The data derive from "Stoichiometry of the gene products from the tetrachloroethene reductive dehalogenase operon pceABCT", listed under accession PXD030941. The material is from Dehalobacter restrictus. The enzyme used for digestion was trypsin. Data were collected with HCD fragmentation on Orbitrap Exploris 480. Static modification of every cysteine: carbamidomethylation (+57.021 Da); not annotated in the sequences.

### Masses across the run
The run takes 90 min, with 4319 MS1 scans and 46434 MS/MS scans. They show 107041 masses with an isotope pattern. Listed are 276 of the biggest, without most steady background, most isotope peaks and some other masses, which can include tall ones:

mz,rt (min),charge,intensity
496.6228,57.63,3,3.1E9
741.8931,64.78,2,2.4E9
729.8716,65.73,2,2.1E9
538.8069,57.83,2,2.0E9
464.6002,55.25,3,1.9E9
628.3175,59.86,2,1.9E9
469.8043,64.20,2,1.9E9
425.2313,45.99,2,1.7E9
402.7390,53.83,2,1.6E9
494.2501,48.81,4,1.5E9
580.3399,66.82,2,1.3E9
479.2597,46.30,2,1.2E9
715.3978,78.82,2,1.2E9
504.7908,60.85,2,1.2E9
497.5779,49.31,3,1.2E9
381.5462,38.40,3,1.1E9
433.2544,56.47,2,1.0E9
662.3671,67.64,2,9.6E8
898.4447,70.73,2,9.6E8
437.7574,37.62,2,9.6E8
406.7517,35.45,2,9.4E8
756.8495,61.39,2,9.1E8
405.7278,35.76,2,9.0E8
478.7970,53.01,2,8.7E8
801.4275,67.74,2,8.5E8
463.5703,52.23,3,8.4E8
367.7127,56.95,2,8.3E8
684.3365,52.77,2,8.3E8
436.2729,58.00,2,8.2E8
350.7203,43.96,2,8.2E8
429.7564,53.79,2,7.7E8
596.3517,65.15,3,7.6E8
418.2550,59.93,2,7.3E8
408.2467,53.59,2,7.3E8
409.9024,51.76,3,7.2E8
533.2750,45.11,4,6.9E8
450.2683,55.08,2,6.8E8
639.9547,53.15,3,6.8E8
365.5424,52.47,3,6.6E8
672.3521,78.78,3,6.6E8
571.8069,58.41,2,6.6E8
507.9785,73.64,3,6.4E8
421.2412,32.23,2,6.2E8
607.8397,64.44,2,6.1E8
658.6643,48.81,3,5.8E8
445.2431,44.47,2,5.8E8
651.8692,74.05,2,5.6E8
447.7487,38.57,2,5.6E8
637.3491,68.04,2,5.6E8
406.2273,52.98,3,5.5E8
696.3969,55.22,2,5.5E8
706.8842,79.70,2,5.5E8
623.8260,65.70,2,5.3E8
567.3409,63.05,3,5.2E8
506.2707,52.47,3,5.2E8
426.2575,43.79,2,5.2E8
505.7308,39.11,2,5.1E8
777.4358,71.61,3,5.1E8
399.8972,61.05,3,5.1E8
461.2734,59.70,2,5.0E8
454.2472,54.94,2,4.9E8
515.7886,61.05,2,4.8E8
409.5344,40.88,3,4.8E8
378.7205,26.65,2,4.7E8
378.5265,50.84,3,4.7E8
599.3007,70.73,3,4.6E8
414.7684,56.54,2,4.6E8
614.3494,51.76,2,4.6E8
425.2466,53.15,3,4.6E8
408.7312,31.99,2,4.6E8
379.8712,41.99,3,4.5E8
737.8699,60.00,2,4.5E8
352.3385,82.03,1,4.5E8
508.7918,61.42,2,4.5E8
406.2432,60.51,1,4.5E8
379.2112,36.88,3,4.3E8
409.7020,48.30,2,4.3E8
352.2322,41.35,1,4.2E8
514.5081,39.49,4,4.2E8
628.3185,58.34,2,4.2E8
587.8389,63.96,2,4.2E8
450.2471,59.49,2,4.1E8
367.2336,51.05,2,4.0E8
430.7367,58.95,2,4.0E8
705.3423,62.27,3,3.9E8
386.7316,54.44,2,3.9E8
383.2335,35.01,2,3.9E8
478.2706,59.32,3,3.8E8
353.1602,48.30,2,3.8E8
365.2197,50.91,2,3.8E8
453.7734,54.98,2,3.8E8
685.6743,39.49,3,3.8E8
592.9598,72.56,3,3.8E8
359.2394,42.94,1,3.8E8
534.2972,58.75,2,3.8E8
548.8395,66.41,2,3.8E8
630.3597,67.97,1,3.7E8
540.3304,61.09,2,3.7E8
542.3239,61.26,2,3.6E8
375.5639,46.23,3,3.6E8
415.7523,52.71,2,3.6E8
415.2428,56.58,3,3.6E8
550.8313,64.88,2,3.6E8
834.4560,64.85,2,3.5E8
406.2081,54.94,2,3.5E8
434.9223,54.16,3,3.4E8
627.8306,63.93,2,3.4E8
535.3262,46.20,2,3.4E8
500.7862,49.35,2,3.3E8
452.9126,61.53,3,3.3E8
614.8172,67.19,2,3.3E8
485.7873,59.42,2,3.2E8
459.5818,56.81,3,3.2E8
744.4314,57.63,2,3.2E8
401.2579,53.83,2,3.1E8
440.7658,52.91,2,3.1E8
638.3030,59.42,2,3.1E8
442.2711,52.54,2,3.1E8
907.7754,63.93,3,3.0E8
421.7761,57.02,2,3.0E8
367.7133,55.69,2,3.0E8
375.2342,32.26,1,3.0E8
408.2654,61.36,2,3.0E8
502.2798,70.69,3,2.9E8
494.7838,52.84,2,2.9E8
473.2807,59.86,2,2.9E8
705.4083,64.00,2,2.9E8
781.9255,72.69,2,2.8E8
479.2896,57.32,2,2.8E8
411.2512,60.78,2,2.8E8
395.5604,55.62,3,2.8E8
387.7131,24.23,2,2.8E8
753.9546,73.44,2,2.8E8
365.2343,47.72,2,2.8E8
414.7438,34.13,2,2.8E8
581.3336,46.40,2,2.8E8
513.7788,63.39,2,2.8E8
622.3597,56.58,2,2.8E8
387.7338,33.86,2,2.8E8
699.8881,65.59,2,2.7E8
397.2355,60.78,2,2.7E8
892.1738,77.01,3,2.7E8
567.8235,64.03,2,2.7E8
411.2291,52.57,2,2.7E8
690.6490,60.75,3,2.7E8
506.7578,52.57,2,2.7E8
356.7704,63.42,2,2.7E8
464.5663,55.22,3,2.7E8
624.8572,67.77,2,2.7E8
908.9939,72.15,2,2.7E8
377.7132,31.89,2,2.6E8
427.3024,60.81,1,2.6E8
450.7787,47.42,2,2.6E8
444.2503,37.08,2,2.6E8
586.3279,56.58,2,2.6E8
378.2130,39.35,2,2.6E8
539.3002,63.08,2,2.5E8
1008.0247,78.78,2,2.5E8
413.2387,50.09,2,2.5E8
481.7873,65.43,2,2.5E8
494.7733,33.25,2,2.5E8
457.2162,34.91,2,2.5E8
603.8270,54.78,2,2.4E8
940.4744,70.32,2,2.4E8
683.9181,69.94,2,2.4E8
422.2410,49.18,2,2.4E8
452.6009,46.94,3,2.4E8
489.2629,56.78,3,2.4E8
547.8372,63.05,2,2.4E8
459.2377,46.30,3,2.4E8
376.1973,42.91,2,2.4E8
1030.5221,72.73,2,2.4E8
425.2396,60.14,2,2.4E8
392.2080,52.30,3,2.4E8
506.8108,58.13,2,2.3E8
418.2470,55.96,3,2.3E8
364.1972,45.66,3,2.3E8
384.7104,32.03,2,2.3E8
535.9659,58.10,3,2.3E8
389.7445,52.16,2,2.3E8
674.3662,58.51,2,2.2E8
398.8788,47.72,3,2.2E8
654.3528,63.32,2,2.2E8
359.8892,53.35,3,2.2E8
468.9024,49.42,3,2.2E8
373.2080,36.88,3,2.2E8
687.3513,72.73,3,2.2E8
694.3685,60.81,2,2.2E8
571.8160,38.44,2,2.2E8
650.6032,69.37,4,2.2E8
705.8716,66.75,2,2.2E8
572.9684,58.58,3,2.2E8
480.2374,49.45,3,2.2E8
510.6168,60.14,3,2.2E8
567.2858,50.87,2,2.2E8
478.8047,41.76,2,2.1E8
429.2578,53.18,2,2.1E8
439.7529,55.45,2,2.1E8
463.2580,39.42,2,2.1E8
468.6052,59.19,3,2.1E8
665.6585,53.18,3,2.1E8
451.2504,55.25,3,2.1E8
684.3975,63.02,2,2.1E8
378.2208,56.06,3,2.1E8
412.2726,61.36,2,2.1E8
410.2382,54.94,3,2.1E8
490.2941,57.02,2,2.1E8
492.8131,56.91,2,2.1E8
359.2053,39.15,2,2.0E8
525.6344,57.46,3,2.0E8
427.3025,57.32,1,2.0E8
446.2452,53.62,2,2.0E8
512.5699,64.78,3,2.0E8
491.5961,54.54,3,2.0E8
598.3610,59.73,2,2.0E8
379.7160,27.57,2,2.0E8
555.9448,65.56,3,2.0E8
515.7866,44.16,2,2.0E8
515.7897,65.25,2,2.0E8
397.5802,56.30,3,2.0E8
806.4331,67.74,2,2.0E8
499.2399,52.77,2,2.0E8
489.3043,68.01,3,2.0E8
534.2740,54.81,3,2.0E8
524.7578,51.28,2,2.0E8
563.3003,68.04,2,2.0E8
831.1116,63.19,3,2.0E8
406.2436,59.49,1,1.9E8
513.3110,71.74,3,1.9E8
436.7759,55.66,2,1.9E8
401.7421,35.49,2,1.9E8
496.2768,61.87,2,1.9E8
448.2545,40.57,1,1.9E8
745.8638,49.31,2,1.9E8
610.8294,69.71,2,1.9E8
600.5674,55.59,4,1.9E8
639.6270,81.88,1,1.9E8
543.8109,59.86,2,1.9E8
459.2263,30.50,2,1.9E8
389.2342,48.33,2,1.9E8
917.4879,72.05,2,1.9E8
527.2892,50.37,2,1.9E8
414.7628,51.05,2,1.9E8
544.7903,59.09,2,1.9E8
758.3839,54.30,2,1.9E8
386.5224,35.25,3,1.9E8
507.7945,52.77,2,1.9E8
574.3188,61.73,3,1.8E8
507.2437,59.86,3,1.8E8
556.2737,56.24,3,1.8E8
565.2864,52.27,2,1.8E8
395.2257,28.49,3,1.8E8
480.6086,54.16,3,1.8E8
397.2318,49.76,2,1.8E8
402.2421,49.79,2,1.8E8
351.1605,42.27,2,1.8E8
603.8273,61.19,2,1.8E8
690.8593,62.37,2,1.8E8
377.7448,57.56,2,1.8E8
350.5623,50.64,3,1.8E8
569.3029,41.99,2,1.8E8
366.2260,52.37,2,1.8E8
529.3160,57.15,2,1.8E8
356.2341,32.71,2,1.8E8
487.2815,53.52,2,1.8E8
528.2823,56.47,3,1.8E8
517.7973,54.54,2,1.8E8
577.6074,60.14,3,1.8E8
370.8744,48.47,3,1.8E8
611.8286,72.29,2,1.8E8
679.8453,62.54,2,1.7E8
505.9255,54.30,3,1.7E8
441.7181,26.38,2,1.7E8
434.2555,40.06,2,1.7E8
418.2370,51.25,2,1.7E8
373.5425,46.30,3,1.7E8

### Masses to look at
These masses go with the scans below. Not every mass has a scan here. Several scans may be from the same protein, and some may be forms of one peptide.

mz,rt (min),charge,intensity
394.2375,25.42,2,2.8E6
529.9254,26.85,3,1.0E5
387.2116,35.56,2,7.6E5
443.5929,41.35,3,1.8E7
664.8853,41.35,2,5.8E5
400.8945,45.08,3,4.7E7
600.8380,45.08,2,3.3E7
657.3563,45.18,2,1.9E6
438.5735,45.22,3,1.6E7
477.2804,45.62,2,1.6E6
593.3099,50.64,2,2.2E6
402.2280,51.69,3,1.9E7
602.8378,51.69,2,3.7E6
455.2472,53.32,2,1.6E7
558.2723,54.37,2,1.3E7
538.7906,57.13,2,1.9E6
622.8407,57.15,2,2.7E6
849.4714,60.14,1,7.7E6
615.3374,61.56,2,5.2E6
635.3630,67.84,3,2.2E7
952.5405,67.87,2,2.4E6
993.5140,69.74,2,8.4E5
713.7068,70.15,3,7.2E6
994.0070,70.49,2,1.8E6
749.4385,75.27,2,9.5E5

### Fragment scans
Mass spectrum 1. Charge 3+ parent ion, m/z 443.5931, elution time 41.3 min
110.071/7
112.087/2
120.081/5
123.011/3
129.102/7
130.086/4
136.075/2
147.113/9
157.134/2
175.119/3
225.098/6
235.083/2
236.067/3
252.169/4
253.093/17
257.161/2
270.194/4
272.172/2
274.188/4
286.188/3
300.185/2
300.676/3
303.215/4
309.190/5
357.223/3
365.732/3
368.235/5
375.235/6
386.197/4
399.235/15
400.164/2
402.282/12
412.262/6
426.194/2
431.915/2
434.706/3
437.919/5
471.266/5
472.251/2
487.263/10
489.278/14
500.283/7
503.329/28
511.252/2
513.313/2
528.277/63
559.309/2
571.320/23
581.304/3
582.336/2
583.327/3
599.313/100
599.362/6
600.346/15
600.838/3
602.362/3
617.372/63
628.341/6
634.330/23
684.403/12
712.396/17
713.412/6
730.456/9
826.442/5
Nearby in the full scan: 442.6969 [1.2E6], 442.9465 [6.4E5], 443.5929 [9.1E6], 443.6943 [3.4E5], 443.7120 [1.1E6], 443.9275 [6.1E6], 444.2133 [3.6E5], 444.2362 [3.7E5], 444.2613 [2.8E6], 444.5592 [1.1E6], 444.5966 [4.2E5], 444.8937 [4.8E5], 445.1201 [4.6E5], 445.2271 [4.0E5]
Proposed peptides:
1. RLEEALNTVRK: confident, 99%
Protein: Stage 0 sporulation protein A homolog (GQ588_13160, A0A857DM90)
Ions assigned: 599.313 [b5], 528.277 [b4], 617.372 [y5], 503.329 [y4], 571.320 [a5], 712.396 [b6], 399.235 [b3], 600.346 [y5-NH3], 684.403 [a6], 402.282 [y3], 147.113 [y1], 730.456 [y6], 500.283 [a4], 129.102 [y1-H2O], 599.362 [y5-H2O], 471.266 [internal-NTVR], 826.442 [b7], 309.190 [y5^2], 437.919 [parent-NH3^3], 130.086 [y1-NH3], 303.215 [y2], 252.169 [y4^2], 270.194 [b2], 581.304 [b5-H2O], 300.676 [y5-NH3^2], 365.732 [y6^2], 357.223 [y6-NH3^2], 286.188 [y2-NH3], 511.252 [b4-NH3], 112.087 [immonium R-NH3], 300.185 [y5-H2O^2]

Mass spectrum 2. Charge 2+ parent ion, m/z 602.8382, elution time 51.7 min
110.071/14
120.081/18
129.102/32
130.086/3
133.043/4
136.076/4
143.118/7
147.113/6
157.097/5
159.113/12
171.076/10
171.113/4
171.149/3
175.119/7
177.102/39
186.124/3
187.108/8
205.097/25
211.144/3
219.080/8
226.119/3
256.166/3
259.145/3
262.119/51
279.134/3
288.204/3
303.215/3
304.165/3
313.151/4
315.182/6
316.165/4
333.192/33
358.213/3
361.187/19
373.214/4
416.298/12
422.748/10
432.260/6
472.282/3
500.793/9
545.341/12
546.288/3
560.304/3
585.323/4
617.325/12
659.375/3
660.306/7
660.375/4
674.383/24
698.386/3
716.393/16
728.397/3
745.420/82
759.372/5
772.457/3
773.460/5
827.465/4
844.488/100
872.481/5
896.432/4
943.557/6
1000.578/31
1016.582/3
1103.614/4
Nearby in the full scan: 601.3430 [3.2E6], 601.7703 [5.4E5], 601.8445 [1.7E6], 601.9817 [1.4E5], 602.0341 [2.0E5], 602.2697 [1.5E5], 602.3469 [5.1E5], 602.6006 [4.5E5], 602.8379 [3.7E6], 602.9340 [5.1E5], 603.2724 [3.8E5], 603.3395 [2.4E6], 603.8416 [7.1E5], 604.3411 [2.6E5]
Proposed peptides:
1. GFGVVAEEIRK: confident, 99%
Protein: Methyl-accepting chemotaxis protein (GQ588_14545, A0A857DMX6)
Ions assigned: 844.488 [y7], 745.420 [y6], 262.119 [b3], 177.102 [a2], 333.192 [a4], 129.102 [y1-H2O], 1000.578 [y9], 205.097 [b2], 674.383 [y5], 361.187 [b4], 120.081 [immonium F], 416.298 [y3], 545.341 [y4], 422.748 [y7^2], 500.793 [y9^2], 143.118 [internal-VA-CO], 943.557 [y8], 147.113 [y1], 157.097 [internal-GV], 373.214 [y6^2], 827.465 [y7-NH3], 171.113 [internal-VA], 130.086 [y1-NH3], 472.282 [y8^2], 256.166 [internal-GVV], 303.215 [y2], 728.397 [y6-NH3], 304.165 [internal-FGV]

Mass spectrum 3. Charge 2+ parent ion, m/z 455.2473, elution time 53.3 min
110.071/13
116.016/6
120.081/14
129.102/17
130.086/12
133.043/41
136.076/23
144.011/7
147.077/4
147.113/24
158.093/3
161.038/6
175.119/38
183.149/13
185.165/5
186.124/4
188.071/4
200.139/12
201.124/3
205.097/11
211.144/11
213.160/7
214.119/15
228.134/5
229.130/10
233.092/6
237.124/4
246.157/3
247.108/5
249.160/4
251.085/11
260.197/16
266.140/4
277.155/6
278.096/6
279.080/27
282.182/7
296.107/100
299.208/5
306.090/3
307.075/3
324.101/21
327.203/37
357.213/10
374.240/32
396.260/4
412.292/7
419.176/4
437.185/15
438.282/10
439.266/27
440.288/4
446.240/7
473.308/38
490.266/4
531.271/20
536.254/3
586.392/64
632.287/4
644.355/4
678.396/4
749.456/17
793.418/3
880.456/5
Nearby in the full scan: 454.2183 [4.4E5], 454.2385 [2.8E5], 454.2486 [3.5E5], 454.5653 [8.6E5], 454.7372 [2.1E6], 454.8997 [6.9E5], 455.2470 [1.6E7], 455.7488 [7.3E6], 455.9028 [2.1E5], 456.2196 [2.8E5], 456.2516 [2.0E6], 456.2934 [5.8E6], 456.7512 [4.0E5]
Proposed peptides:
1. CYLVNIK: confident, 99%
Protein: Stage 0 sporulation protein A homolog (GQ588_13160, A0A857DM90)
Ions assigned: 296.107 [a2], 586.392 [y5], 133.043 [a1], 473.308 [y4], 327.203 [internal-LVN], 374.240 [y3], 147.113 [y1], 136.076 [immonium Y], 324.101 [b2], 129.102 [y1-H2O], 749.456 [y6], 260.197 [y2], 437.185 [b3], 214.119 [internal-VN], 130.086 [y1-NH3], 200.139 [internal-NI-CO], 357.213 [y3-NH3], 213.160 [internal-LV], 446.240 [parent-H2O^2], 277.155 [internal-YL], 228.134 [internal-NI], 185.165 [internal-LV-CO], 490.266 [internal-YLVN], 632.287 [b5-H2O], 419.176 [b3-H2O], 249.160 [internal-YL-CO], 186.124 [internal-VN-CO], 440.288 [internal-LVNI], 306.090 [b2-H2O], 536.254 [b4]

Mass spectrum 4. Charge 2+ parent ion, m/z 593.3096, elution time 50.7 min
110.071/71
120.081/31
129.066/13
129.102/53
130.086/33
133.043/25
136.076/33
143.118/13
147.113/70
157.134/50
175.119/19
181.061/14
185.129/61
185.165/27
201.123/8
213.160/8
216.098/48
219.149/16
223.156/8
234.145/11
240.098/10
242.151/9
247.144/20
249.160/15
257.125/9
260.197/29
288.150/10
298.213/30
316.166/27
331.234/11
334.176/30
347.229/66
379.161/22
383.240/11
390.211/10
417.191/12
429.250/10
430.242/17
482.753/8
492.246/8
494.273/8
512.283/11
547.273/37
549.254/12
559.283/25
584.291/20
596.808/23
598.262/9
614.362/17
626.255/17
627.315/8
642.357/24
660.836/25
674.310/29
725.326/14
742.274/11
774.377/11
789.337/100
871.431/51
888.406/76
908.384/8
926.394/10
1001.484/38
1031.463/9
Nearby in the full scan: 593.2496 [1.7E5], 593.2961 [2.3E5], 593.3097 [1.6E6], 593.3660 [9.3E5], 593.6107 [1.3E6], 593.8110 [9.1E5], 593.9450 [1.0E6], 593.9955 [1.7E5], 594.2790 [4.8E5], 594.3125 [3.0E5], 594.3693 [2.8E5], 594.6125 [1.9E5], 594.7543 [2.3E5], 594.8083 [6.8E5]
Proposed peptides:
1. ALLVDDESPAR: confident, 99%
Protein: Stage 0 sporulation protein A homolog (GQ588_13160, A0A857DM90)
Ions assigned: 789.337 [y7], 888.406 [y8], 185.129 [b2], 157.134 [a2], 1001.484 [y9], 298.213 [b3], 674.310 [y6], 559.283 [y5], 175.119 [y1], 430.242 [y4], 492.246 [y9-H2O^2]

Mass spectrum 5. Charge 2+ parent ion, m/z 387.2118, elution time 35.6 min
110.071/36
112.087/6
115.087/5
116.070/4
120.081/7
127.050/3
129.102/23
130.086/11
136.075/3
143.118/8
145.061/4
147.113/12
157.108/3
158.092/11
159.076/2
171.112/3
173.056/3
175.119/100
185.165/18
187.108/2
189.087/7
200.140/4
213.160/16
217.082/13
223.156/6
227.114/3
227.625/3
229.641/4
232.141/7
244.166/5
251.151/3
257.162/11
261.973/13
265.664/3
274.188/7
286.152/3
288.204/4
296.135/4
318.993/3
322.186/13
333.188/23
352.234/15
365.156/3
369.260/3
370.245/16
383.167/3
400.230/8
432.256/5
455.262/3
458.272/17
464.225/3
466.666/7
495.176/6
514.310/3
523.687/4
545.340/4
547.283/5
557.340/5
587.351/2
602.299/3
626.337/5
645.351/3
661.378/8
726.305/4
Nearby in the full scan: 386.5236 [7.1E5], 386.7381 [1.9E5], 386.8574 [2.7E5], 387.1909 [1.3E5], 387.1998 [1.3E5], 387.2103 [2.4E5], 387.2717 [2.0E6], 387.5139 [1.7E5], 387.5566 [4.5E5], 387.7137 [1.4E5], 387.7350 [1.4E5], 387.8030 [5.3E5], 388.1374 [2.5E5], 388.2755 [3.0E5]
Proposed peptides: unknown

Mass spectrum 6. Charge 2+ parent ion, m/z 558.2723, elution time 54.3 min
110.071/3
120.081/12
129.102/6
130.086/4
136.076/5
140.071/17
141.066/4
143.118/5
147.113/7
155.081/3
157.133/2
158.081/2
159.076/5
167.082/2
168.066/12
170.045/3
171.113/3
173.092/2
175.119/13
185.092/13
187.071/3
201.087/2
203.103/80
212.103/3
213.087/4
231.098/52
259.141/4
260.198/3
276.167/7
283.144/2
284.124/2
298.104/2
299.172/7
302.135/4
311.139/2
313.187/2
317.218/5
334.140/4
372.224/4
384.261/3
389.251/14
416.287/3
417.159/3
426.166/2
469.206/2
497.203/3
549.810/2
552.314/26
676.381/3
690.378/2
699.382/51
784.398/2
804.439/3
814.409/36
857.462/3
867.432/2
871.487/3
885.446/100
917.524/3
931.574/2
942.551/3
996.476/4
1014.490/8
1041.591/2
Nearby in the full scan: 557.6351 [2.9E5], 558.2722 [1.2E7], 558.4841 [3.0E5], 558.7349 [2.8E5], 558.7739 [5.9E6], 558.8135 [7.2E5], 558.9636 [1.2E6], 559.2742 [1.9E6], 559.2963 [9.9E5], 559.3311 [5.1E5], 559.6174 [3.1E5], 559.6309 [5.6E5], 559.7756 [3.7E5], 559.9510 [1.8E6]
Proposed peptides:
1. TEADFYLTR: confident, 99%
Protein: Stage 0 sporulation protein A homolog (GQ588_13160, A0A857DM90)
Ions assigned: 885.446 [y7], 203.103 [a2], 231.098 [b2], 699.382 [y5], 814.409 [y6], 552.314 [y4], 389.251 [y3], 175.119 [y1], 120.081 [immonium F], 1014.490 [y8], 276.167 [y2], 136.076 [immonium Y], 159.076 [internal-AD-CO], 334.140 [internal-ADF], 302.135 [b3], 259.141 [y2-NH3], 372.224 [y3-NH3], 213.087 [b2-H2O], 996.476 [y8-H2O], 187.071 [internal-AD], 497.203 [internal-ADFY], 417.159 [b4], 426.166 [internal-DFY], 867.432 [y7-H2O], 173.092 [internal-EA-CO], 284.124 [b3-H2O], 311.139 [internal-FY], 283.144 [internal-FY-CO], 201.087 [internal-EA]

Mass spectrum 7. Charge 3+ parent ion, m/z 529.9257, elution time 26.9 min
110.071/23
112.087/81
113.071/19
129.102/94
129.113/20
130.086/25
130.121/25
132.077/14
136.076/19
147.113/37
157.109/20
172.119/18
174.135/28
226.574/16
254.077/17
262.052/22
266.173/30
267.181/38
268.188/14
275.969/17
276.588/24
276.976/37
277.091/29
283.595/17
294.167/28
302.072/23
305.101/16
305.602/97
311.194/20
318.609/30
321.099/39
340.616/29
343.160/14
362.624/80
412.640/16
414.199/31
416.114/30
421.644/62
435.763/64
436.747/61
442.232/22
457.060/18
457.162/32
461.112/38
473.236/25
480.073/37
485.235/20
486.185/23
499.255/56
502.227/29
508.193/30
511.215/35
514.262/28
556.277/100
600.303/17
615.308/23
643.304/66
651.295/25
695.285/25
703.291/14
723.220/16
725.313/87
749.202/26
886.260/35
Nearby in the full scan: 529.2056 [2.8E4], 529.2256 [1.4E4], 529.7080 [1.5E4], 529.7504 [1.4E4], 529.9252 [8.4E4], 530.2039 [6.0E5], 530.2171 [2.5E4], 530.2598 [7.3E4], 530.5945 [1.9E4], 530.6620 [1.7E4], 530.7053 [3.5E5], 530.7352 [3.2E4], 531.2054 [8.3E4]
Proposed peptides: unassigned

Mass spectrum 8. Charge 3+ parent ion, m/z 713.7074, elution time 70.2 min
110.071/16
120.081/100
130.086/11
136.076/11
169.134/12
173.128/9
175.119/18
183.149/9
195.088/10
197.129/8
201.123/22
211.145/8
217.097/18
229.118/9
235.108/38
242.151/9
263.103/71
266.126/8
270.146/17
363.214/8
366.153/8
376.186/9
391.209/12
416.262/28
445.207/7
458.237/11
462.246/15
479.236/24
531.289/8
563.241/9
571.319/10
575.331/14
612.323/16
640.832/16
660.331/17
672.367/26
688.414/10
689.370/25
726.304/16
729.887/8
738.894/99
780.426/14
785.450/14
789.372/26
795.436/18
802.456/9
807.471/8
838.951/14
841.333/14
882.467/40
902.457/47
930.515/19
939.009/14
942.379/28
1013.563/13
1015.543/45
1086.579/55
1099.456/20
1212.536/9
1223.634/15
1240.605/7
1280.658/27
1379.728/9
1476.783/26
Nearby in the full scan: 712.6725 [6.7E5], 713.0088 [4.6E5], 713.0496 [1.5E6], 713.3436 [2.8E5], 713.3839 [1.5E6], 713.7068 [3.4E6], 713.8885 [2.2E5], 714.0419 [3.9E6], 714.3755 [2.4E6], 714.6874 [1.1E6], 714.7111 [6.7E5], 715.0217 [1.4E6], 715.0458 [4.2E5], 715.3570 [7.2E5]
Proposed peptides:
1. FDISSLPVGHAILEEDVAAR: confident, 99%
Protein: Methyl-accepting chemotaxis protein (GQ588_14545, A0A857DMX6)
Ions assigned: 120.081 [immonium F], 738.894 [y14^2], 263.103 [b2], 1086.579 [y10], 902.457 [y8], 1015.543 [y9], 882.467 [y17^2], 235.108 [a2], 416.262 [y4], 1280.658 [y12], 1476.783 [y14], 789.372 [y7], 201.123 [internal-IS], 175.119 [y1], 795.436 [y15^2], 660.331 [y6], 110.071 [immonium H], 612.323 [y11^2], 640.832 [y12^2], 462.246 [internal-PVGHA], 1223.634 [y11], 575.331 [internal-PVGHAI], 939.009 [y18^2], 838.951 [y16^2], 391.209 [internal-PVGH], 169.134 [internal-PV-CO], 195.088 [internal-GH], 1379.728 [y13], 229.118 [internal-DI], 242.151 [internal-VAA], 376.186 [b3], 173.128 [internal-IS-CO], 531.289 [y5], 266.126 [internal-GHA], 729.887 [y14-H2O^2], 197.129 [internal-PV], 445.207 [b4-H2O]
Further peaks fit a co-eluting peptide: LPIDVNQMNVDLLTISSHK, 3+, precursor 713.05. Ions: 211.145 [b2], 458.237 [y4], 571.319 [y5], 672.367 [y6], 780.426 [b7], 785.450 [y7], 1013.563 [y9]

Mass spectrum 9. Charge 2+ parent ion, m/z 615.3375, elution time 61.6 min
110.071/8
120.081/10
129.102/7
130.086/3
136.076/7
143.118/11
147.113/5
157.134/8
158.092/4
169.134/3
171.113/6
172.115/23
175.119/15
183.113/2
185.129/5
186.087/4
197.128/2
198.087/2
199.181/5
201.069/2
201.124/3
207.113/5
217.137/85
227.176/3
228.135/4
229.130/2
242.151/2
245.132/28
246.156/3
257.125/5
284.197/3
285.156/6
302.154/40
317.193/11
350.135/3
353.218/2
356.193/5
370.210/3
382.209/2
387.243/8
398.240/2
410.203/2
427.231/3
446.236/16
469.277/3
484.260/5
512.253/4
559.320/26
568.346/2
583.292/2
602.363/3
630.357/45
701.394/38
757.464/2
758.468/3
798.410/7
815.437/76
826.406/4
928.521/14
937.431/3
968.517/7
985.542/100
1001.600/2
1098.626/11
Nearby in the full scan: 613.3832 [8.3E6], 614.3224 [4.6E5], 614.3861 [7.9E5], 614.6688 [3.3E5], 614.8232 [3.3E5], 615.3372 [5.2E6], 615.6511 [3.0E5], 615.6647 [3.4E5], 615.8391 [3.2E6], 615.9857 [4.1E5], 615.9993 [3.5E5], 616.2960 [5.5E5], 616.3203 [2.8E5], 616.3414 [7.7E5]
Proposed peptides:
1. MLGLNAAIEAAR: confident, 99%
Protein: Methyl-accepting chemotaxis protein (GQ588_14545, A0A857DMX6)
Ions assigned: 985.542 [y10], 217.137 [a2], 815.437 [y8], 630.357 [y6], 302.154 [b3], 701.394 [y7], 245.132 [b2], 559.320 [y5], 446.236 [y4], 175.119 [y1], 928.521 [y9], 143.118 [internal-LG-CO], 317.193 [y3], 1098.626 [y11], 798.410 [y8-NH3], 968.517 [y10-NH3], 285.156 [internal-GLN], 171.113 [internal-LG], 356.193 [internal-GLNA], 257.125 [internal-NAA], 158.092 [y1-NH3], 186.087 [internal-NA], 228.135 [internal-LN], 512.253 [b5-NH3], 284.197 [internal-LGL], 370.210 [internal-LNAA], 246.156 [y2], 229.130 [y2-NH3], 583.292 [b6-NH3]
Further peaks fit a co-eluting peptide: LAGGVAVIQVGAATETEMK, 3+, precursor 615.66. Ions: 147.113 [y1], 185.129 [b2], 242.151 [b3], 398.240 [b5], 469.277 [b6], 568.346 [b7], 937.431 [y9]

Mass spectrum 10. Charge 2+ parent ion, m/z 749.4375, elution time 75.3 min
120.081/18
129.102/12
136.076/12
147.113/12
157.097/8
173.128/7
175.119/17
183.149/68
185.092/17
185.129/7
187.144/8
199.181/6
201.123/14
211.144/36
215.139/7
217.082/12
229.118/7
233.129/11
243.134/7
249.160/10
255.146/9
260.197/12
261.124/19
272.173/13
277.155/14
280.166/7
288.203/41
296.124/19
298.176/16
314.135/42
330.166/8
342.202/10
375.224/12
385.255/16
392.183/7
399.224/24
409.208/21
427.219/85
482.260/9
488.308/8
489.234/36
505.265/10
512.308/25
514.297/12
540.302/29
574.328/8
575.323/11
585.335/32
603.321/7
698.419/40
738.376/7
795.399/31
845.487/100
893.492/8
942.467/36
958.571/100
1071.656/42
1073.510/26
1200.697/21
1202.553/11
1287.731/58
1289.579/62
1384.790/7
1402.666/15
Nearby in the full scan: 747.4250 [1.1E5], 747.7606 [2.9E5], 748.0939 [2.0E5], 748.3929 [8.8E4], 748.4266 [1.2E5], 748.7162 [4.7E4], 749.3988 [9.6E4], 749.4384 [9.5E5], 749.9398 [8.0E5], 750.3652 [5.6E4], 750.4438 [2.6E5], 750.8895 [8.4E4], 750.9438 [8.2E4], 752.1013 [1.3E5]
Proposed peptides: no reliable match

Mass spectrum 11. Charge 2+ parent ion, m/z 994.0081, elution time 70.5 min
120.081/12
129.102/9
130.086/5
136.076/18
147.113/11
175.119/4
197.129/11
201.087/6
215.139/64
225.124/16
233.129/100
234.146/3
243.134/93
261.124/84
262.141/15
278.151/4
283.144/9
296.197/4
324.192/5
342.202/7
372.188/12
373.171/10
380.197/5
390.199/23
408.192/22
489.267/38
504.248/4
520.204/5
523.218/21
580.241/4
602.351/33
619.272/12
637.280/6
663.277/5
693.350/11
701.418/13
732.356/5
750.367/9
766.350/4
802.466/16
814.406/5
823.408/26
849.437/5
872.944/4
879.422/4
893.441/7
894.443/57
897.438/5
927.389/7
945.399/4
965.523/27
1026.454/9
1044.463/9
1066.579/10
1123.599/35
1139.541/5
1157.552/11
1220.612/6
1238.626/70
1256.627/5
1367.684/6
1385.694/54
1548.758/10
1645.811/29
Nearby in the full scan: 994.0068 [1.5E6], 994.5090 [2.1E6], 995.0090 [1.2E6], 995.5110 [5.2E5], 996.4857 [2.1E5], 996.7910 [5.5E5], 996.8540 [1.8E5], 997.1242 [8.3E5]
Proposed peptides:
1. ELVPYFN[+0.9840]GTYTVIVQDK: confident, 99%
Protein: Stage 0 sporulation protein A homolog (GQ588_13160, A0A857DM90)
Ions assigned: 233.129 [internal-PY-CO], 243.134 [b2], 261.124 [internal-PY], 1238.626 [y11], 215.139 [a2], 1385.694 [y12], 489.267 [y4], 1123.599 [y10], 602.351 [y5], 1645.811 [y14], 965.523 [y8], 823.408 [y14^2], 390.199 [y3], 408.192 [internal-PYF], 523.218 [internal-PYFN[+0.9840]], 136.076 [immonium Y], 225.124 [b2-H2O], 802.466 [y7], 262.141 [y2], 701.418 [y6], 120.081 [immonium F], 372.188 [y3-H2O], 147.113 [y1], 197.129 [internal-VP], 693.350 [y12^2], 1548.758 [y13], 373.171 [y3-NH3], 1066.579 [y9], 129.102 [y1-H2O], 342.202 [b3], 1367.684 [y12-H2O], 1220.612 [y11-H2O], 130.086 [y1-NH3], 324.192 [b3-H2O], 814.406 [y14-H2O^2], 580.241 [internal-PYFN[+0.9840]G], 872.944 [y15^2]

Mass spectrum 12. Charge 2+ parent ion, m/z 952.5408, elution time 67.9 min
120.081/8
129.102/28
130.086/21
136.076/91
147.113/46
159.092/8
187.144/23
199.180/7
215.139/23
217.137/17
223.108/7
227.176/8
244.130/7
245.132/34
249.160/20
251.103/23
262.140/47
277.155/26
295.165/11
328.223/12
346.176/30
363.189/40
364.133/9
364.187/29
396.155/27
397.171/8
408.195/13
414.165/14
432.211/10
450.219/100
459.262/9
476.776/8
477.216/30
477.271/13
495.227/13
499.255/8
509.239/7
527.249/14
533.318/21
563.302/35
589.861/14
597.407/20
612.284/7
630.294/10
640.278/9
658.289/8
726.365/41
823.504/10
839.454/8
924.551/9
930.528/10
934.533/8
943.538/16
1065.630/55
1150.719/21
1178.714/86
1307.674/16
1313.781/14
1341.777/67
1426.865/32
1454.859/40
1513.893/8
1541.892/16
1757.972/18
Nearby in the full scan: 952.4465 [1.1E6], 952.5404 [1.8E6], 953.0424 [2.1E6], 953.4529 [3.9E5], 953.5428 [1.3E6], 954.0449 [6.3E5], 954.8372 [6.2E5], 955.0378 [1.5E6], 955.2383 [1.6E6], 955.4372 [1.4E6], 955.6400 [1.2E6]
Proposed peptides:
1. TILIRPEEIIYISTDK: confident, 99%
Protein: Stage 0 sporulation protein A homolog (GQ588_13160, A0A857DM90)
Ions assigned: 450.219 [y4], 136.076 [immonium Y], 1178.714 [b10], 1341.777 [b11], 1065.630 [b9], 262.140 [y2], 147.113 [y1], 726.365 [y6], 1454.859 [b12], 363.189 [y3], 563.302 [y5], 1426.865 [a12], 346.176 [internal-YIS-H2O], 364.187 [internal-YIS], 129.102 [y1-H2O], 277.155 [internal-IY], 187.144 [a2], 215.139 [b2], 533.318 [b9^2], 130.086 [y1-NH3], 1150.719 [a10], 597.407 [b5], 249.160 [internal-IY-CO], 1757.972 [b15], 1541.892 [b13], 1307.674 [y11], 943.538 [parent-H2O^2], 1313.781 [a11], 589.861 [b10^2], 477.271 [internal-IYIS], 328.223 [b3], 823.504 [b7], 432.211 [y4-H2O], 1513.893 [a13], 934.533 [b8-H2O], 839.454 [y7], 227.176 [internal-IL], 476.776 [b8^2], 244.130 [y2-H2O], 199.180 [internal-IL-CO]

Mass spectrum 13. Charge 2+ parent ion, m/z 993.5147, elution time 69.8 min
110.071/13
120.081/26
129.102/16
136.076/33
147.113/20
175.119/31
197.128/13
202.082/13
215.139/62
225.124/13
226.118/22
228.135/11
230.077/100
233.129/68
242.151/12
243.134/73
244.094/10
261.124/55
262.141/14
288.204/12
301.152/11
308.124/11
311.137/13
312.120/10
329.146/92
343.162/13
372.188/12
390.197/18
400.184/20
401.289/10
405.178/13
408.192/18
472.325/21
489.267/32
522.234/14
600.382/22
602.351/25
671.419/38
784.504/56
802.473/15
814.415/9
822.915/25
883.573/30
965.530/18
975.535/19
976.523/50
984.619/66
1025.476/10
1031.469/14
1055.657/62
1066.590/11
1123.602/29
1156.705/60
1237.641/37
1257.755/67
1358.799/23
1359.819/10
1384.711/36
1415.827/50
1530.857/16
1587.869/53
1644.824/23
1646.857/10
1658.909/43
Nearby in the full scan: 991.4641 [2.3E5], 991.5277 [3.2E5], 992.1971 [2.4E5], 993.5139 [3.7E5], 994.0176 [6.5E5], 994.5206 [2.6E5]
Compared with scan 11, this peptide measures about 0.99 Da lighter. The peaks in common include scan 11's y2, y3, y4, y5, y7, y8, y9 and y10. Moved by the same mass, divided by the ion's charge: scan 11's y11 to 1237.641, y12 to 1384.711, y14 to 1644.824, y14^2 to 822.915.
Proposed peptides:
1. ELVPYFNGTYTVIVQDK: confident, 99%
Protein: Stage 0 sporulation protein A homolog (GQ588_13160, A0A857DM90)
Ions assigned: 243.134 [b2], 215.139 [a2], 1237.641 [y11], 1384.711 [y12], 136.076 [immonium Y], 489.267 [y4], 1123.602 [y10], 120.081 [immonium F], 602.351 [y5], 822.915 [y14^2], 1644.824 [y14], 147.113 [y1], 390.197 [y3], 965.530 [y8], 408.192 [internal-PYF], 129.102 [y1-H2O], 802.473 [y7], 262.141 [y2], 522.234 [internal-PYFN], 225.124 [b2-H2O], 343.162 [internal-VQD], 372.188 [y3-H2O], 1066.590 [y9]

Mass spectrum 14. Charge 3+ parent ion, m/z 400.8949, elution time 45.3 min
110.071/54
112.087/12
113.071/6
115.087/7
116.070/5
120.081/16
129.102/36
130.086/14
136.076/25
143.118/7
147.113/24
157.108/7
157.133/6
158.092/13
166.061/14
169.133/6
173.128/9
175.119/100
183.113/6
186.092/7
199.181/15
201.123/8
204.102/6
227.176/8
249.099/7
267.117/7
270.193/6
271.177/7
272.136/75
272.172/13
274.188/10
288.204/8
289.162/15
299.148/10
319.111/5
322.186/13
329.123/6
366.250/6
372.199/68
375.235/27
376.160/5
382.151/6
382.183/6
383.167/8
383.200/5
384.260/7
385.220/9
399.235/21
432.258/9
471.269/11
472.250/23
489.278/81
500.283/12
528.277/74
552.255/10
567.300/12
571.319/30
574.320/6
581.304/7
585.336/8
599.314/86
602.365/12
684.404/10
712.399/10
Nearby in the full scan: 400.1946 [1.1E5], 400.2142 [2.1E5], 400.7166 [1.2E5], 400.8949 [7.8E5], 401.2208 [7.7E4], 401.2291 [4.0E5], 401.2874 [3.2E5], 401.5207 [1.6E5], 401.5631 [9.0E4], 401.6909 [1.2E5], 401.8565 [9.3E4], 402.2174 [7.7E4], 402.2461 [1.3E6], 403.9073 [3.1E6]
Against scan 1, this peptide measures about 128.09 Da lighter. Recurring here: scan 1's b2, b3, b4, b5 and b6. Moved by the same mass: scan 1's y2 to 175.119 (y1 here), y3 to 274.188 (y2 here), y4 to 375.235 (y3 here), y5 to 489.278 (y4 here), y6 to 602.365 (y5 here).
Proposed peptides:
1. RLEEALNTVR: confident, 99%
Protein: Stage 0 sporulation protein A homolog (GQ588_13160, A0A857DM90)
Ions assigned: 175.119 [y1], 599.314 [b5], 489.278 [y4], 528.277 [b4], 571.319 [a5], 375.235 [y3], 472.250 [y4-NH3], 399.235 [b3], 158.092 [y1-NH3], 602.365 [y5], 112.087 [immonium R-NH3], 500.283 [a4], 471.269 [y4-H2O], 712.399 [b6], 274.188 [y2], 684.404 [a6], 173.128 [internal-TV-CO], 201.123 [internal-TV], 585.336 [y5-NH3], 157.108 [y1-H2O], 581.304 [b5-H2O], 270.193 [b2], 183.113 [internal-TV-H2O]

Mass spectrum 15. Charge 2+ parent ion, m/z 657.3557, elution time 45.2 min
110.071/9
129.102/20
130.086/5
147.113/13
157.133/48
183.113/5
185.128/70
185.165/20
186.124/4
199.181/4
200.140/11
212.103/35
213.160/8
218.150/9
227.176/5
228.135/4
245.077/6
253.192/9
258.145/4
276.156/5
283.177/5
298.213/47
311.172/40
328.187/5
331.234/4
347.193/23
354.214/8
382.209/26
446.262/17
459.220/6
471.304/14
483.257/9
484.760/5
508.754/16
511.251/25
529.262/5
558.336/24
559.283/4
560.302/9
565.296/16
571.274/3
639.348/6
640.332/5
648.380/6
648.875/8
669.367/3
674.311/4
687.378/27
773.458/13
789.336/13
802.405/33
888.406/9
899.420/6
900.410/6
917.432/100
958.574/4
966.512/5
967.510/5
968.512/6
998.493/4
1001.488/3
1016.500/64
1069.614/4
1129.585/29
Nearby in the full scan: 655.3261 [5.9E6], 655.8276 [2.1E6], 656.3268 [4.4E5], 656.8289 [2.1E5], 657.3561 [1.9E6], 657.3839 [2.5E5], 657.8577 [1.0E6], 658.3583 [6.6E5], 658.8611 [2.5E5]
Compared with scan 4, this peptide measures about 128.09 Da heavier. The peaks in common include scan 4's b2 and b3. Shifted by that mass: that scan's y4 to 558.336 (y5 here), y5 to 687.378 (y6 here), y6 to 802.405 (y7 here), y7 to 917.432 (y8 here), y8 to 1016.500 (y9 here).
Proposed peptides:
1. ALLVDDESPARK: confident, 98%
Protein: Stage 0 sporulation protein A homolog (GQ588_13160, A0A857DM90)
Ions assigned: 917.432 [y8], 185.128 [b2], 1016.500 [y9], 157.133 [a2], 298.213 [b3], 802.405 [y7], 1129.585 [y10], 687.378 [y6], 558.336 [y5], 185.165 [internal-LV-CO], 129.102 [y1-H2O], 565.296 [y10^2], 508.754 [y9^2], 471.304 [y4], 147.113 [y1], 213.160 [internal-LV], 245.077 [internal-DE], 900.410 [y8-NH3], 459.220 [y8^2], 899.420 [y8-H2O], 130.086 [y1-NH3], 328.187 [internal-LVD], 227.176 [internal-LL], 199.181 [internal-LL-CO], 998.493 [y9-H2O], 669.367 [y6-H2O]

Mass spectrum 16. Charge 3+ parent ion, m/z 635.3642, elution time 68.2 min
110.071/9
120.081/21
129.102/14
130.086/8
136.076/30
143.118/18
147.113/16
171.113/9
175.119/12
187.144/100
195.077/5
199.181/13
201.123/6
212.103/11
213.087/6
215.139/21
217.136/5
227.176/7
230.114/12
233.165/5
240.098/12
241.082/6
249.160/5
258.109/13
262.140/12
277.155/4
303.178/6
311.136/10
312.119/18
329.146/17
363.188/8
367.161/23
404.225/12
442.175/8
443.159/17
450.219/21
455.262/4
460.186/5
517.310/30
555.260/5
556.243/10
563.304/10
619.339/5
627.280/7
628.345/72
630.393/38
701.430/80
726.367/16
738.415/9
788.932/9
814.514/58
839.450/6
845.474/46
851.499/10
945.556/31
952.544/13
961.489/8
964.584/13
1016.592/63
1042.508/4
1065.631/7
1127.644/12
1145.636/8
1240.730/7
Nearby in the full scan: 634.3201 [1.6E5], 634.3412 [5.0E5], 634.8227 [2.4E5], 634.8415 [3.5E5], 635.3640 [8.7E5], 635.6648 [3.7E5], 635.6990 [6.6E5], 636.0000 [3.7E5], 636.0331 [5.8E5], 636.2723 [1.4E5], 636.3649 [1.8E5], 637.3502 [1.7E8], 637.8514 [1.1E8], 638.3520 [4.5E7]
The same neutral mass as scan 12, in a different charge state and at about the same time. Recurring here: that scan's b9, y1, y2, y3, y4, y5, y6 and y7.
Proposed peptides:
1. TILIRPEEIIYISTDK: confident, 99%
Protein: Stage 0 sporulation protein A homolog (GQ588_13160, A0A857DM90)
Ions assigned: 187.144 [a2], 845.474 [y14^2], 136.076 [immonium Y], 450.219 [y4], 215.139 [b2], 726.367 [y6], 147.113 [y1], 129.102 [y1-H2O], 952.544 [b8], 262.140 [y2], 563.304 [y5], 788.932 [y13^2], 363.188 [y3], 130.086 [y1-NH3], 1065.631 [b9], 839.450 [y7]

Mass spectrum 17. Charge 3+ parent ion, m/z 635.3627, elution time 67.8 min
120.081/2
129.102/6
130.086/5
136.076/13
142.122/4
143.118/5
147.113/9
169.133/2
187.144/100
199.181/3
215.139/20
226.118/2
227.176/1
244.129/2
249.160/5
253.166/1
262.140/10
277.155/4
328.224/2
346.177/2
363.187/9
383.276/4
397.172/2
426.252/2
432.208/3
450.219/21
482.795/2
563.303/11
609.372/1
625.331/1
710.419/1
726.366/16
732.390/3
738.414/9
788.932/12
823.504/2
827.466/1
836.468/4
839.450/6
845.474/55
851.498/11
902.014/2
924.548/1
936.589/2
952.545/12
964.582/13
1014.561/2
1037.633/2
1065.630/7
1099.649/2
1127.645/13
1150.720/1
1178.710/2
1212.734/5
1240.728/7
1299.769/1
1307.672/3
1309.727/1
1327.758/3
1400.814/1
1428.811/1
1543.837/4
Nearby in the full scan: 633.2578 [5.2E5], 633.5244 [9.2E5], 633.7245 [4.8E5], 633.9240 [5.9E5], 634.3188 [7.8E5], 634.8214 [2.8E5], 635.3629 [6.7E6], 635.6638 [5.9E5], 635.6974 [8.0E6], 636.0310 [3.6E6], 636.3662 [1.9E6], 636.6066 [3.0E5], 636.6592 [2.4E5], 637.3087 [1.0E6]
The same neutral mass as scan 12, at another charge and at about the same time. Recurring here: scan 12's y1, y2, y3, y4, y5, y6, y7 and y11.
Proposed peptides:
1. TILIRPEEIIYISTDK: confident, 99%
Protein: Stage 0 sporulation protein A homolog (GQ588_13160, A0A857DM90)
Ions assigned: 187.144 [a2], 845.474 [y14^2], 450.219 [y4], 215.139 [b2], 726.366 [y6], 136.076 [immonium Y], 952.545 [b8], 788.932 [y13^2], 563.303 [y5], 262.140 [y2], 363.187 [y3], 147.113 [y1], 1065.630 [b9], 129.102 [y1-H2O], 839.450 [y7], 249.160 [internal-IY-CO], 130.086 [y1-NH3], 383.276 [internal-LIR], 836.468 [y14-H2O^2], 277.155 [internal-IY], 199.181 [internal-IL-CO], 1307.672 [y11], 732.390 [y12^2], 432.208 [y4-H2O], 823.504 [b7], 1178.710 [b10], 244.129 [y2-H2O], 328.224 [b3], 1037.633 [a9], 902.014 [y15^2], 227.176 [internal-IL], 924.548 [a8], 1150.720 [a10]

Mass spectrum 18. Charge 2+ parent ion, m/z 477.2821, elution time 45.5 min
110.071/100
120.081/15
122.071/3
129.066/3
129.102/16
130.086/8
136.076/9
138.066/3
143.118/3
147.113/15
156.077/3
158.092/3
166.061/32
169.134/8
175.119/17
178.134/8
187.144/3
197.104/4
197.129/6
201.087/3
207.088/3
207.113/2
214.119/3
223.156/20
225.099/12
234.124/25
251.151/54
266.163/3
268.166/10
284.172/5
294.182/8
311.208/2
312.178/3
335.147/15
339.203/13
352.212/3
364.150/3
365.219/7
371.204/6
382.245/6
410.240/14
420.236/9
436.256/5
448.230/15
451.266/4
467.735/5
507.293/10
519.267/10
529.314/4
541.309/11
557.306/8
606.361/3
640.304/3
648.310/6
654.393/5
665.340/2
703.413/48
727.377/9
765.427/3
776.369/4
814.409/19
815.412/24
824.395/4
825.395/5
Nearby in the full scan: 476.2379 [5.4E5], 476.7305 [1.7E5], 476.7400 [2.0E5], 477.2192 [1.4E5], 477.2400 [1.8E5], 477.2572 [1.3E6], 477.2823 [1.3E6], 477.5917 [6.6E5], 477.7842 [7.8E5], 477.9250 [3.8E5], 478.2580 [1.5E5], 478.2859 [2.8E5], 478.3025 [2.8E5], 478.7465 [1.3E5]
Proposed peptides:
1. LHPVAAAFK: confident, 99%
Protein: Methyl-accepting chemotaxis protein (GQ588_14545, A0A857DMX6)
Ions assigned: 110.071 [immonium H], 251.151 [b2], 703.413 [y7], 223.156 [a2], 129.102 [y1-H2O], 147.113 [y1], 120.081 [immonium F], 410.240 [internal-PVAAA], 339.203 [internal-PVAA], 507.293 [y5], 268.166 [internal-PVA], 169.134 [internal-PV-CO], 294.182 [y2], 557.306 [internal-PVAAAF], 130.086 [y1-NH3], 365.219 [y3], 197.129 [internal-PV], 436.256 [y4], 352.212 [y7^2], 606.361 [y6], 214.119 [internal-AAA]

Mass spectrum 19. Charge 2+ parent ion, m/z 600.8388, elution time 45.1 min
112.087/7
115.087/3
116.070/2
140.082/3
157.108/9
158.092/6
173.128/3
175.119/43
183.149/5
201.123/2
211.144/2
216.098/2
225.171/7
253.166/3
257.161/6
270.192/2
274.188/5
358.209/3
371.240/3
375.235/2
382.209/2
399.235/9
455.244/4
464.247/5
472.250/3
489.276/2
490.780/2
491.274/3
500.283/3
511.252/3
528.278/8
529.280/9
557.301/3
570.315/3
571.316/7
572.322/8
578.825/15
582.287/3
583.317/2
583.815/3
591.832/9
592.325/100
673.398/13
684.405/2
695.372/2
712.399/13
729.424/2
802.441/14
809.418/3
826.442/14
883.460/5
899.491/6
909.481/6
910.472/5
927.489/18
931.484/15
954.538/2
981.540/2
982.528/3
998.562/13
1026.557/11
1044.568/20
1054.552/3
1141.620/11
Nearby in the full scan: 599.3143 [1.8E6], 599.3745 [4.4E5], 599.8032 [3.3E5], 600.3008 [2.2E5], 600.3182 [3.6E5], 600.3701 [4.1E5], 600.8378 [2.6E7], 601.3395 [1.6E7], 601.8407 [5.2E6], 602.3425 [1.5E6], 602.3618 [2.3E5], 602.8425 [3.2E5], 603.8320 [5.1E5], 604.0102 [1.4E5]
Same neutral mass as scan 14, in a different charge state and at about the same time. Shared peaks include scan 14's b2, b3, b4, b6, y1, y2, y3 and y4.
Proposed peptides:
1. RLEEALNTVR: confident, 99%
Protein: Stage 0 sporulation protein A homolog (GQ588_13160, A0A857DM90)
Ions assigned: 592.325 [parent-NH3^2], 175.119 [y1], 1044.568 [y9], 927.489 [b8], 931.484 [y8], 826.442 [b7], 802.441 [y7], 998.562 [a9], 712.399 [b6], 673.398 [y6], 1026.557 [b9], 157.108 [y1-H2O], 591.832 [parent-H2O^2], 399.235 [b3], 528.278 [b4], 112.087 [immonium R-NH3], 158.092 [y1-NH3], 257.161 [y2-NH3], 899.491 [a8], 909.481 [b8-H2O], 464.247 [b8^2], 274.188 [y2], 455.244 [b8-H2O^2], 358.209 [y3-NH3], 472.250 [y4-NH3], 371.240 [a3], 511.252 [b4-NH3], 253.166 [b2-NH3], 582.287 [b5-NH3], 173.128 [internal-TV-CO], 809.418 [b7-NH3], 500.283 [a4], 684.405 [a6], 270.192 [b2], 695.372 [b6-NH3], 375.235 [y3], 489.276 [y4], 382.209 [b3-NH3], 201.123 [internal-TV], 216.098 [internal-NT]

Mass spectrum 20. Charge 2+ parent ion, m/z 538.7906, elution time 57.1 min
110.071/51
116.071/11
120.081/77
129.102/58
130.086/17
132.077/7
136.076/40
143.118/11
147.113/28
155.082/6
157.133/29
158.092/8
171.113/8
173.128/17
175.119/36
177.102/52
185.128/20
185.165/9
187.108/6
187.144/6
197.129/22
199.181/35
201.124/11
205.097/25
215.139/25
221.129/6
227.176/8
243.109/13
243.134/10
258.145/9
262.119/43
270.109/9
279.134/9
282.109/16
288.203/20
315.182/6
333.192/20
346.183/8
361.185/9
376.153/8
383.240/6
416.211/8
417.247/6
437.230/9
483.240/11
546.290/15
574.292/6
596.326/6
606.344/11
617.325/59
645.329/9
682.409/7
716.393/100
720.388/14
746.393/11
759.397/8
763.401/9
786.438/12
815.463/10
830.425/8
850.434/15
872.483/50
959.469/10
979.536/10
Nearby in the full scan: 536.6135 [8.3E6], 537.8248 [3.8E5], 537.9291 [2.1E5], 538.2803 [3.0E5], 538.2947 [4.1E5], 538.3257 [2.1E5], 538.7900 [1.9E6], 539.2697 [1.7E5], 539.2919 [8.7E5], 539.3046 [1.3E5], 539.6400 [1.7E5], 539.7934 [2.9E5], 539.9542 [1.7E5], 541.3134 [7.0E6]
Against scan 2, this peptide measures about 128.10 Da lighter. Shared peaks include scan 2's b2, b3 and b4. Moved by the same mass: scan 2's y2 to 175.119 (y1 here), y3 to 288.203 (y2 here), y4 to 417.247 (y3 here), y5 to 546.290 (y4 here), y6 to 617.325 (y5 here).
Proposed peptides:
1. GFGVVAEEIR: confident, 99%
Protein: Methyl-accepting chemotaxis protein (GQ588_14545, A0A857DMX6)
Ions assigned: 716.393 [y6], 120.081 [immonium F], 617.325 [y5], 177.102 [a2], 872.483 [y8], 262.119 [b3], 175.119 [y1], 205.097 [b2], 215.139 [internal-EI-CO], 333.192 [a4], 288.203 [y2], 546.290 [y4], 143.118 [internal-VA-CO], 243.134 [internal-EI], 815.463 [y7], 361.185 [b4], 158.092 [y1-NH3], 171.113 [internal-VA], 417.247 [y3]

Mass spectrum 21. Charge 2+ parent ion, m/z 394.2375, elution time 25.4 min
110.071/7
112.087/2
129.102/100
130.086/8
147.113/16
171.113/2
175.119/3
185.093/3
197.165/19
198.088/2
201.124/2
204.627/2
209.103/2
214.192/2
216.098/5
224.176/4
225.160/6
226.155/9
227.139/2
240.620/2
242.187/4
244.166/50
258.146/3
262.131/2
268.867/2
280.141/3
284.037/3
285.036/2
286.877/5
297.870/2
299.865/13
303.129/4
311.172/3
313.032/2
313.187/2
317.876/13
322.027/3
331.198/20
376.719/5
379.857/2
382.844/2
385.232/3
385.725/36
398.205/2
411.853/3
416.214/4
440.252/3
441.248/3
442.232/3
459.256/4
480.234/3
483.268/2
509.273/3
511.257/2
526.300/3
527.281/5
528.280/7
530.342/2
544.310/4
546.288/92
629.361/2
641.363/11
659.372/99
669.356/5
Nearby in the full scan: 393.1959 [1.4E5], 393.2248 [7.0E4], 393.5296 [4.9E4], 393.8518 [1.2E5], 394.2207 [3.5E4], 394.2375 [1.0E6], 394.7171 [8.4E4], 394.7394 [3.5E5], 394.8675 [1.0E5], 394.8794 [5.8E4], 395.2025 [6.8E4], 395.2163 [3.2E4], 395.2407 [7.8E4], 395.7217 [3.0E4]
Proposed peptides:
1. KLSQSPK: confident, 99%
Protein: Stage 0 sporulation protein A homolog (GQ588_13160, A0A857DM90)
Ions assigned: 129.102 [y1-H2O], 659.372 [y6], 546.288 [y5], 244.166 [y2], 385.725 [parent-NH3^2], 331.198 [y3], 147.113 [y1], 641.363 [b6], 226.155 [y2-H2O], 130.086 [y1-NH3], 528.280 [y5-H2O], 225.160 [b2-NH3], 527.281 [b5-NH3], 216.098 [internal-SQ], 544.310 [b5], 242.187 [b2], 224.176 [b2-H2O], 416.214 [internal-LSQS], 303.129 [internal-SQS], 459.256 [y4], 526.300 [b5-H2O], 442.232 [y4-NH3], 441.248 [y4-H2O], 385.232 [parent-H2O^2], 440.252 [b4-NH3], 185.093 [internal-SP], 214.192 [a2], 227.139 [y2-NH3], 313.187 [y3-H2O], 198.088 [internal-SQ-H2O], 201.124 [internal-LS]

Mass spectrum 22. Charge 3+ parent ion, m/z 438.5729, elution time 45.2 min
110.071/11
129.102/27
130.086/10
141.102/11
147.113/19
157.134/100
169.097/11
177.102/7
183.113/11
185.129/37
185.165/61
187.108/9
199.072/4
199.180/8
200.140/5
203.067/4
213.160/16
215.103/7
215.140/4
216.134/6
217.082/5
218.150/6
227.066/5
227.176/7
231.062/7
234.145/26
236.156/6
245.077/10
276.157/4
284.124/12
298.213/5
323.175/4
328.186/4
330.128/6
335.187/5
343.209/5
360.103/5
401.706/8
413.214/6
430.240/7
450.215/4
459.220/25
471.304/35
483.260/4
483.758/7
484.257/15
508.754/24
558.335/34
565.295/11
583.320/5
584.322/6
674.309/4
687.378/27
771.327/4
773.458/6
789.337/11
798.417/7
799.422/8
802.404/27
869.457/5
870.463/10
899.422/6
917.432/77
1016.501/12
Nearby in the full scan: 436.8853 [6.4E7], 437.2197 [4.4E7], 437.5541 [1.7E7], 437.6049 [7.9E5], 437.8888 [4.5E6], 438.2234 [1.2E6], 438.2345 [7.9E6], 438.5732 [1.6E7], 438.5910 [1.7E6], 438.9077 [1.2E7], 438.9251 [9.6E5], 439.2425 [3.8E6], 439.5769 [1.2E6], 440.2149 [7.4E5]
The same neutral mass as scan 15, in a different charge state and at about the same time. Shared peaks include that scan's y5, y6, y7, y8, y8^2, y9, y9^2 and y10^2.
Proposed peptides:
1. ALLVDDESPARK: confident, 98%
Protein: Stage 0 sporulation protein A homolog (GQ588_13160, A0A857DM90)
Ions assigned: 157.134 [a2], 917.432 [y8], 185.165 [internal-LV-CO], 185.129 [b2], 471.304 [y4], 558.335 [y5], 802.404 [y7], 129.102 [y1-H2O], 687.378 [y6], 459.220 [y8^2], 508.754 [y9^2], 147.113 [y1], 213.160 [internal-LV], 1016.501 [y9], 565.295 [y10^2], 169.097 [internal-PA], 141.102 [internal-PA-CO], 245.077 [internal-DE], 130.086 [y1-NH3], 187.108 [internal-VD-CO], 401.706 [y7^2], 199.180 [internal-LL-CO], 231.062 [internal-DD], 215.103 [internal-VD], 227.176 [internal-LL], 330.128 [internal-VDD], 236.156 [y4^2], 899.422 [y8-H2O], 298.213 [b3], 360.103 [internal-DDE], 227.066 [internal-DE-H2O], 217.082 [internal-ES], 335.187 [y6-H2O^2], 328.186 [internal-LVD], 450.215 [y8-H2O^2], 203.067 [internal-DD-CO], 199.072 [internal-ES-H2O]

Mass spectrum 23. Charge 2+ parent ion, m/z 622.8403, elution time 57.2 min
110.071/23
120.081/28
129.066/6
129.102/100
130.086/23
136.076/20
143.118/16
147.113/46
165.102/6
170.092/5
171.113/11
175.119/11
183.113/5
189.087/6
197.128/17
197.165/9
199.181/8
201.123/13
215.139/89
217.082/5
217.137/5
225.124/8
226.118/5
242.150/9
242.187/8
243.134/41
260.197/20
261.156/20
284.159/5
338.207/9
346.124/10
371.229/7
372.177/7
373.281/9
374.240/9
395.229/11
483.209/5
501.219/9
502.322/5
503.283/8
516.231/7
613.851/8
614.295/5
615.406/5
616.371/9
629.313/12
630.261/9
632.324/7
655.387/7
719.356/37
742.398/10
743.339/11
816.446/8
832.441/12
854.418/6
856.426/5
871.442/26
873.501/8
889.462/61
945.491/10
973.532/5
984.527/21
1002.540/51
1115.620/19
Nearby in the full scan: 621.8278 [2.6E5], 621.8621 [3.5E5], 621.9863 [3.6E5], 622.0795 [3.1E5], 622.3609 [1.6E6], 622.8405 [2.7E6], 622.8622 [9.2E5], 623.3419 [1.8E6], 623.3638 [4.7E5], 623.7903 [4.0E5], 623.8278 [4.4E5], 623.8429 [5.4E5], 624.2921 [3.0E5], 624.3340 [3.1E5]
Proposed peptides:
1. EIIGLSEEINK: confident, 99%
Protein: Methyl-accepting chemotaxis protein (GQ588_14545, A0A857DMX6)
Ions assigned: 129.102 [y1-H2O], 215.139 [a2], 889.462 [y8], 1002.540 [y9], 147.113 [y1], 243.134 [b2], 719.356 [y6], 871.442 [b8], 130.086 [y1-NH3], 984.527 [b9], 261.156 [y2], 143.118 [internal-IG-CO], 201.123 [internal-LS], 832.441 [y7], 171.113 [internal-IG], 395.229 [b4-H2O], 346.124 [internal-SEE], 742.398 [b7], 374.240 [y3], 338.207 [b3-H2O], 503.283 [y4], 225.124 [b2-H2O], 372.177 [internal-EEI], 632.324 [y5], 189.087 [internal-SE-CO], 183.113 [internal-LS-H2O], 217.082 [internal-SE]
Further peaks fit a co-eluting peptide: KLEEELEILK, 2+, precursor 622.36. Ions: 242.187 [b2], 260.197 [y2], 371.229 [b3], 373.281 [y3], 502.322 [y4], 615.406 [y5], 629.313 [b5], 1115.620 [y9]

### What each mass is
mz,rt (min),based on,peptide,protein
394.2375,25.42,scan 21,KLSQSPK,Stage 0 sporulation protein A homolog (A0A857DM90)
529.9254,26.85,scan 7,no label,-
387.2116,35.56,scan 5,no label,-
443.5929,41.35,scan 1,RLEEALNTVRK,Stage 0 sporulation protein A homolog (A0A857DM90)
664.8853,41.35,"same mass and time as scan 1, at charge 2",RLEEALNTVRK,Stage 0 sporulation protein A homolog (A0A857DM90)
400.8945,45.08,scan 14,RLEEALNTVR,Stage 0 sporulation protein A homolog (A0A857DM90)
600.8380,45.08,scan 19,RLEEALNTVR,Stage 0 sporulation protein A homolog (A0A857DM90)
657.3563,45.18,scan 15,ALLVDDESPARK,Stage 0 sporulation protein A homolog (A0A857DM90)
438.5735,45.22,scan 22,ALLVDDESPARK,Stage 0 sporulation protein A homolog (A0A857DM90)
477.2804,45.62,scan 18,LHPVAAAFK,Methyl-accepting chemotaxis protein (A0A857DMX6)
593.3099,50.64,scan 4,ALLVDDESPAR,Stage 0 sporulation protein A homolog (A0A857DM90)
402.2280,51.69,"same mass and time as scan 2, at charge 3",GFGVVAEEIRK,Methyl-accepting chemotaxis protein (A0A857DMX6)
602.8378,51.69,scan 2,GFGVVAEEIRK,Methyl-accepting chemotaxis protein (A0A857DMX6)
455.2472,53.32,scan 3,CYLVNIK,Stage 0 sporulation protein A homolog (A0A857DM90)
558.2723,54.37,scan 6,TEADFYLTR,Stage 0 sporulation protein A homolog (A0A857DM90)
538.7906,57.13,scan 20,GFGVVAEEIR,Methyl-accepting chemotaxis protein (A0A857DMX6)
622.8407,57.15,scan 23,EIIGLSEEINK,Methyl-accepting chemotaxis protein (A0A857DMX6)
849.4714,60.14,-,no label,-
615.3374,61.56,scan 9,MLGLNAAIEAAR,Methyl-accepting chemotaxis protein (A0A857DMX6)
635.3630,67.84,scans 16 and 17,TILIRPEEIIYISTDK,Stage 0 sporulation protein A homolog (A0A857DM90)
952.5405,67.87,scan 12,TILIRPEEIIYISTDK,Stage 0 sporulation protein A homolog (A0A857DM90)
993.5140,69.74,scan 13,ELVPYFNGTYTVIVQDK,Stage 0 sporulation protein A homolog (A0A857DM90)
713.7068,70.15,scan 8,FDISSLPVGHAILEEDVAAR,Methyl-accepting chemotaxis protein (A0A857DMX6)
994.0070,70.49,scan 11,ELVPYFN[+0.9840]GTYTVIVQDK,Stage 0 sporulation protein A homolog (A0A857DM90)
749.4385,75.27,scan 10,no label,-

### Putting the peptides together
- Scans 1, 3, 4, 6, 11, 12, 13, 14, 15, 16, 17, 19, 21 and 22: 9 peptides of Stage 0 sporulation protein A homolog (GQ588_13160, A0A857DM90). These scans cover residues 5-16, 69-75, 109-119, 154-169, 176-184, 205-211 and 215-231 of its 252 residues.
- Scans 2, 8, 9, 18, 20 and 23: 6 peptides of Methyl-accepting chemotaxis protein (GQ588_14545, A0A857DMX6). These scans cover residues 109-117, 150-169, 263-273, 287-298 and 305-315 of its 383 residues.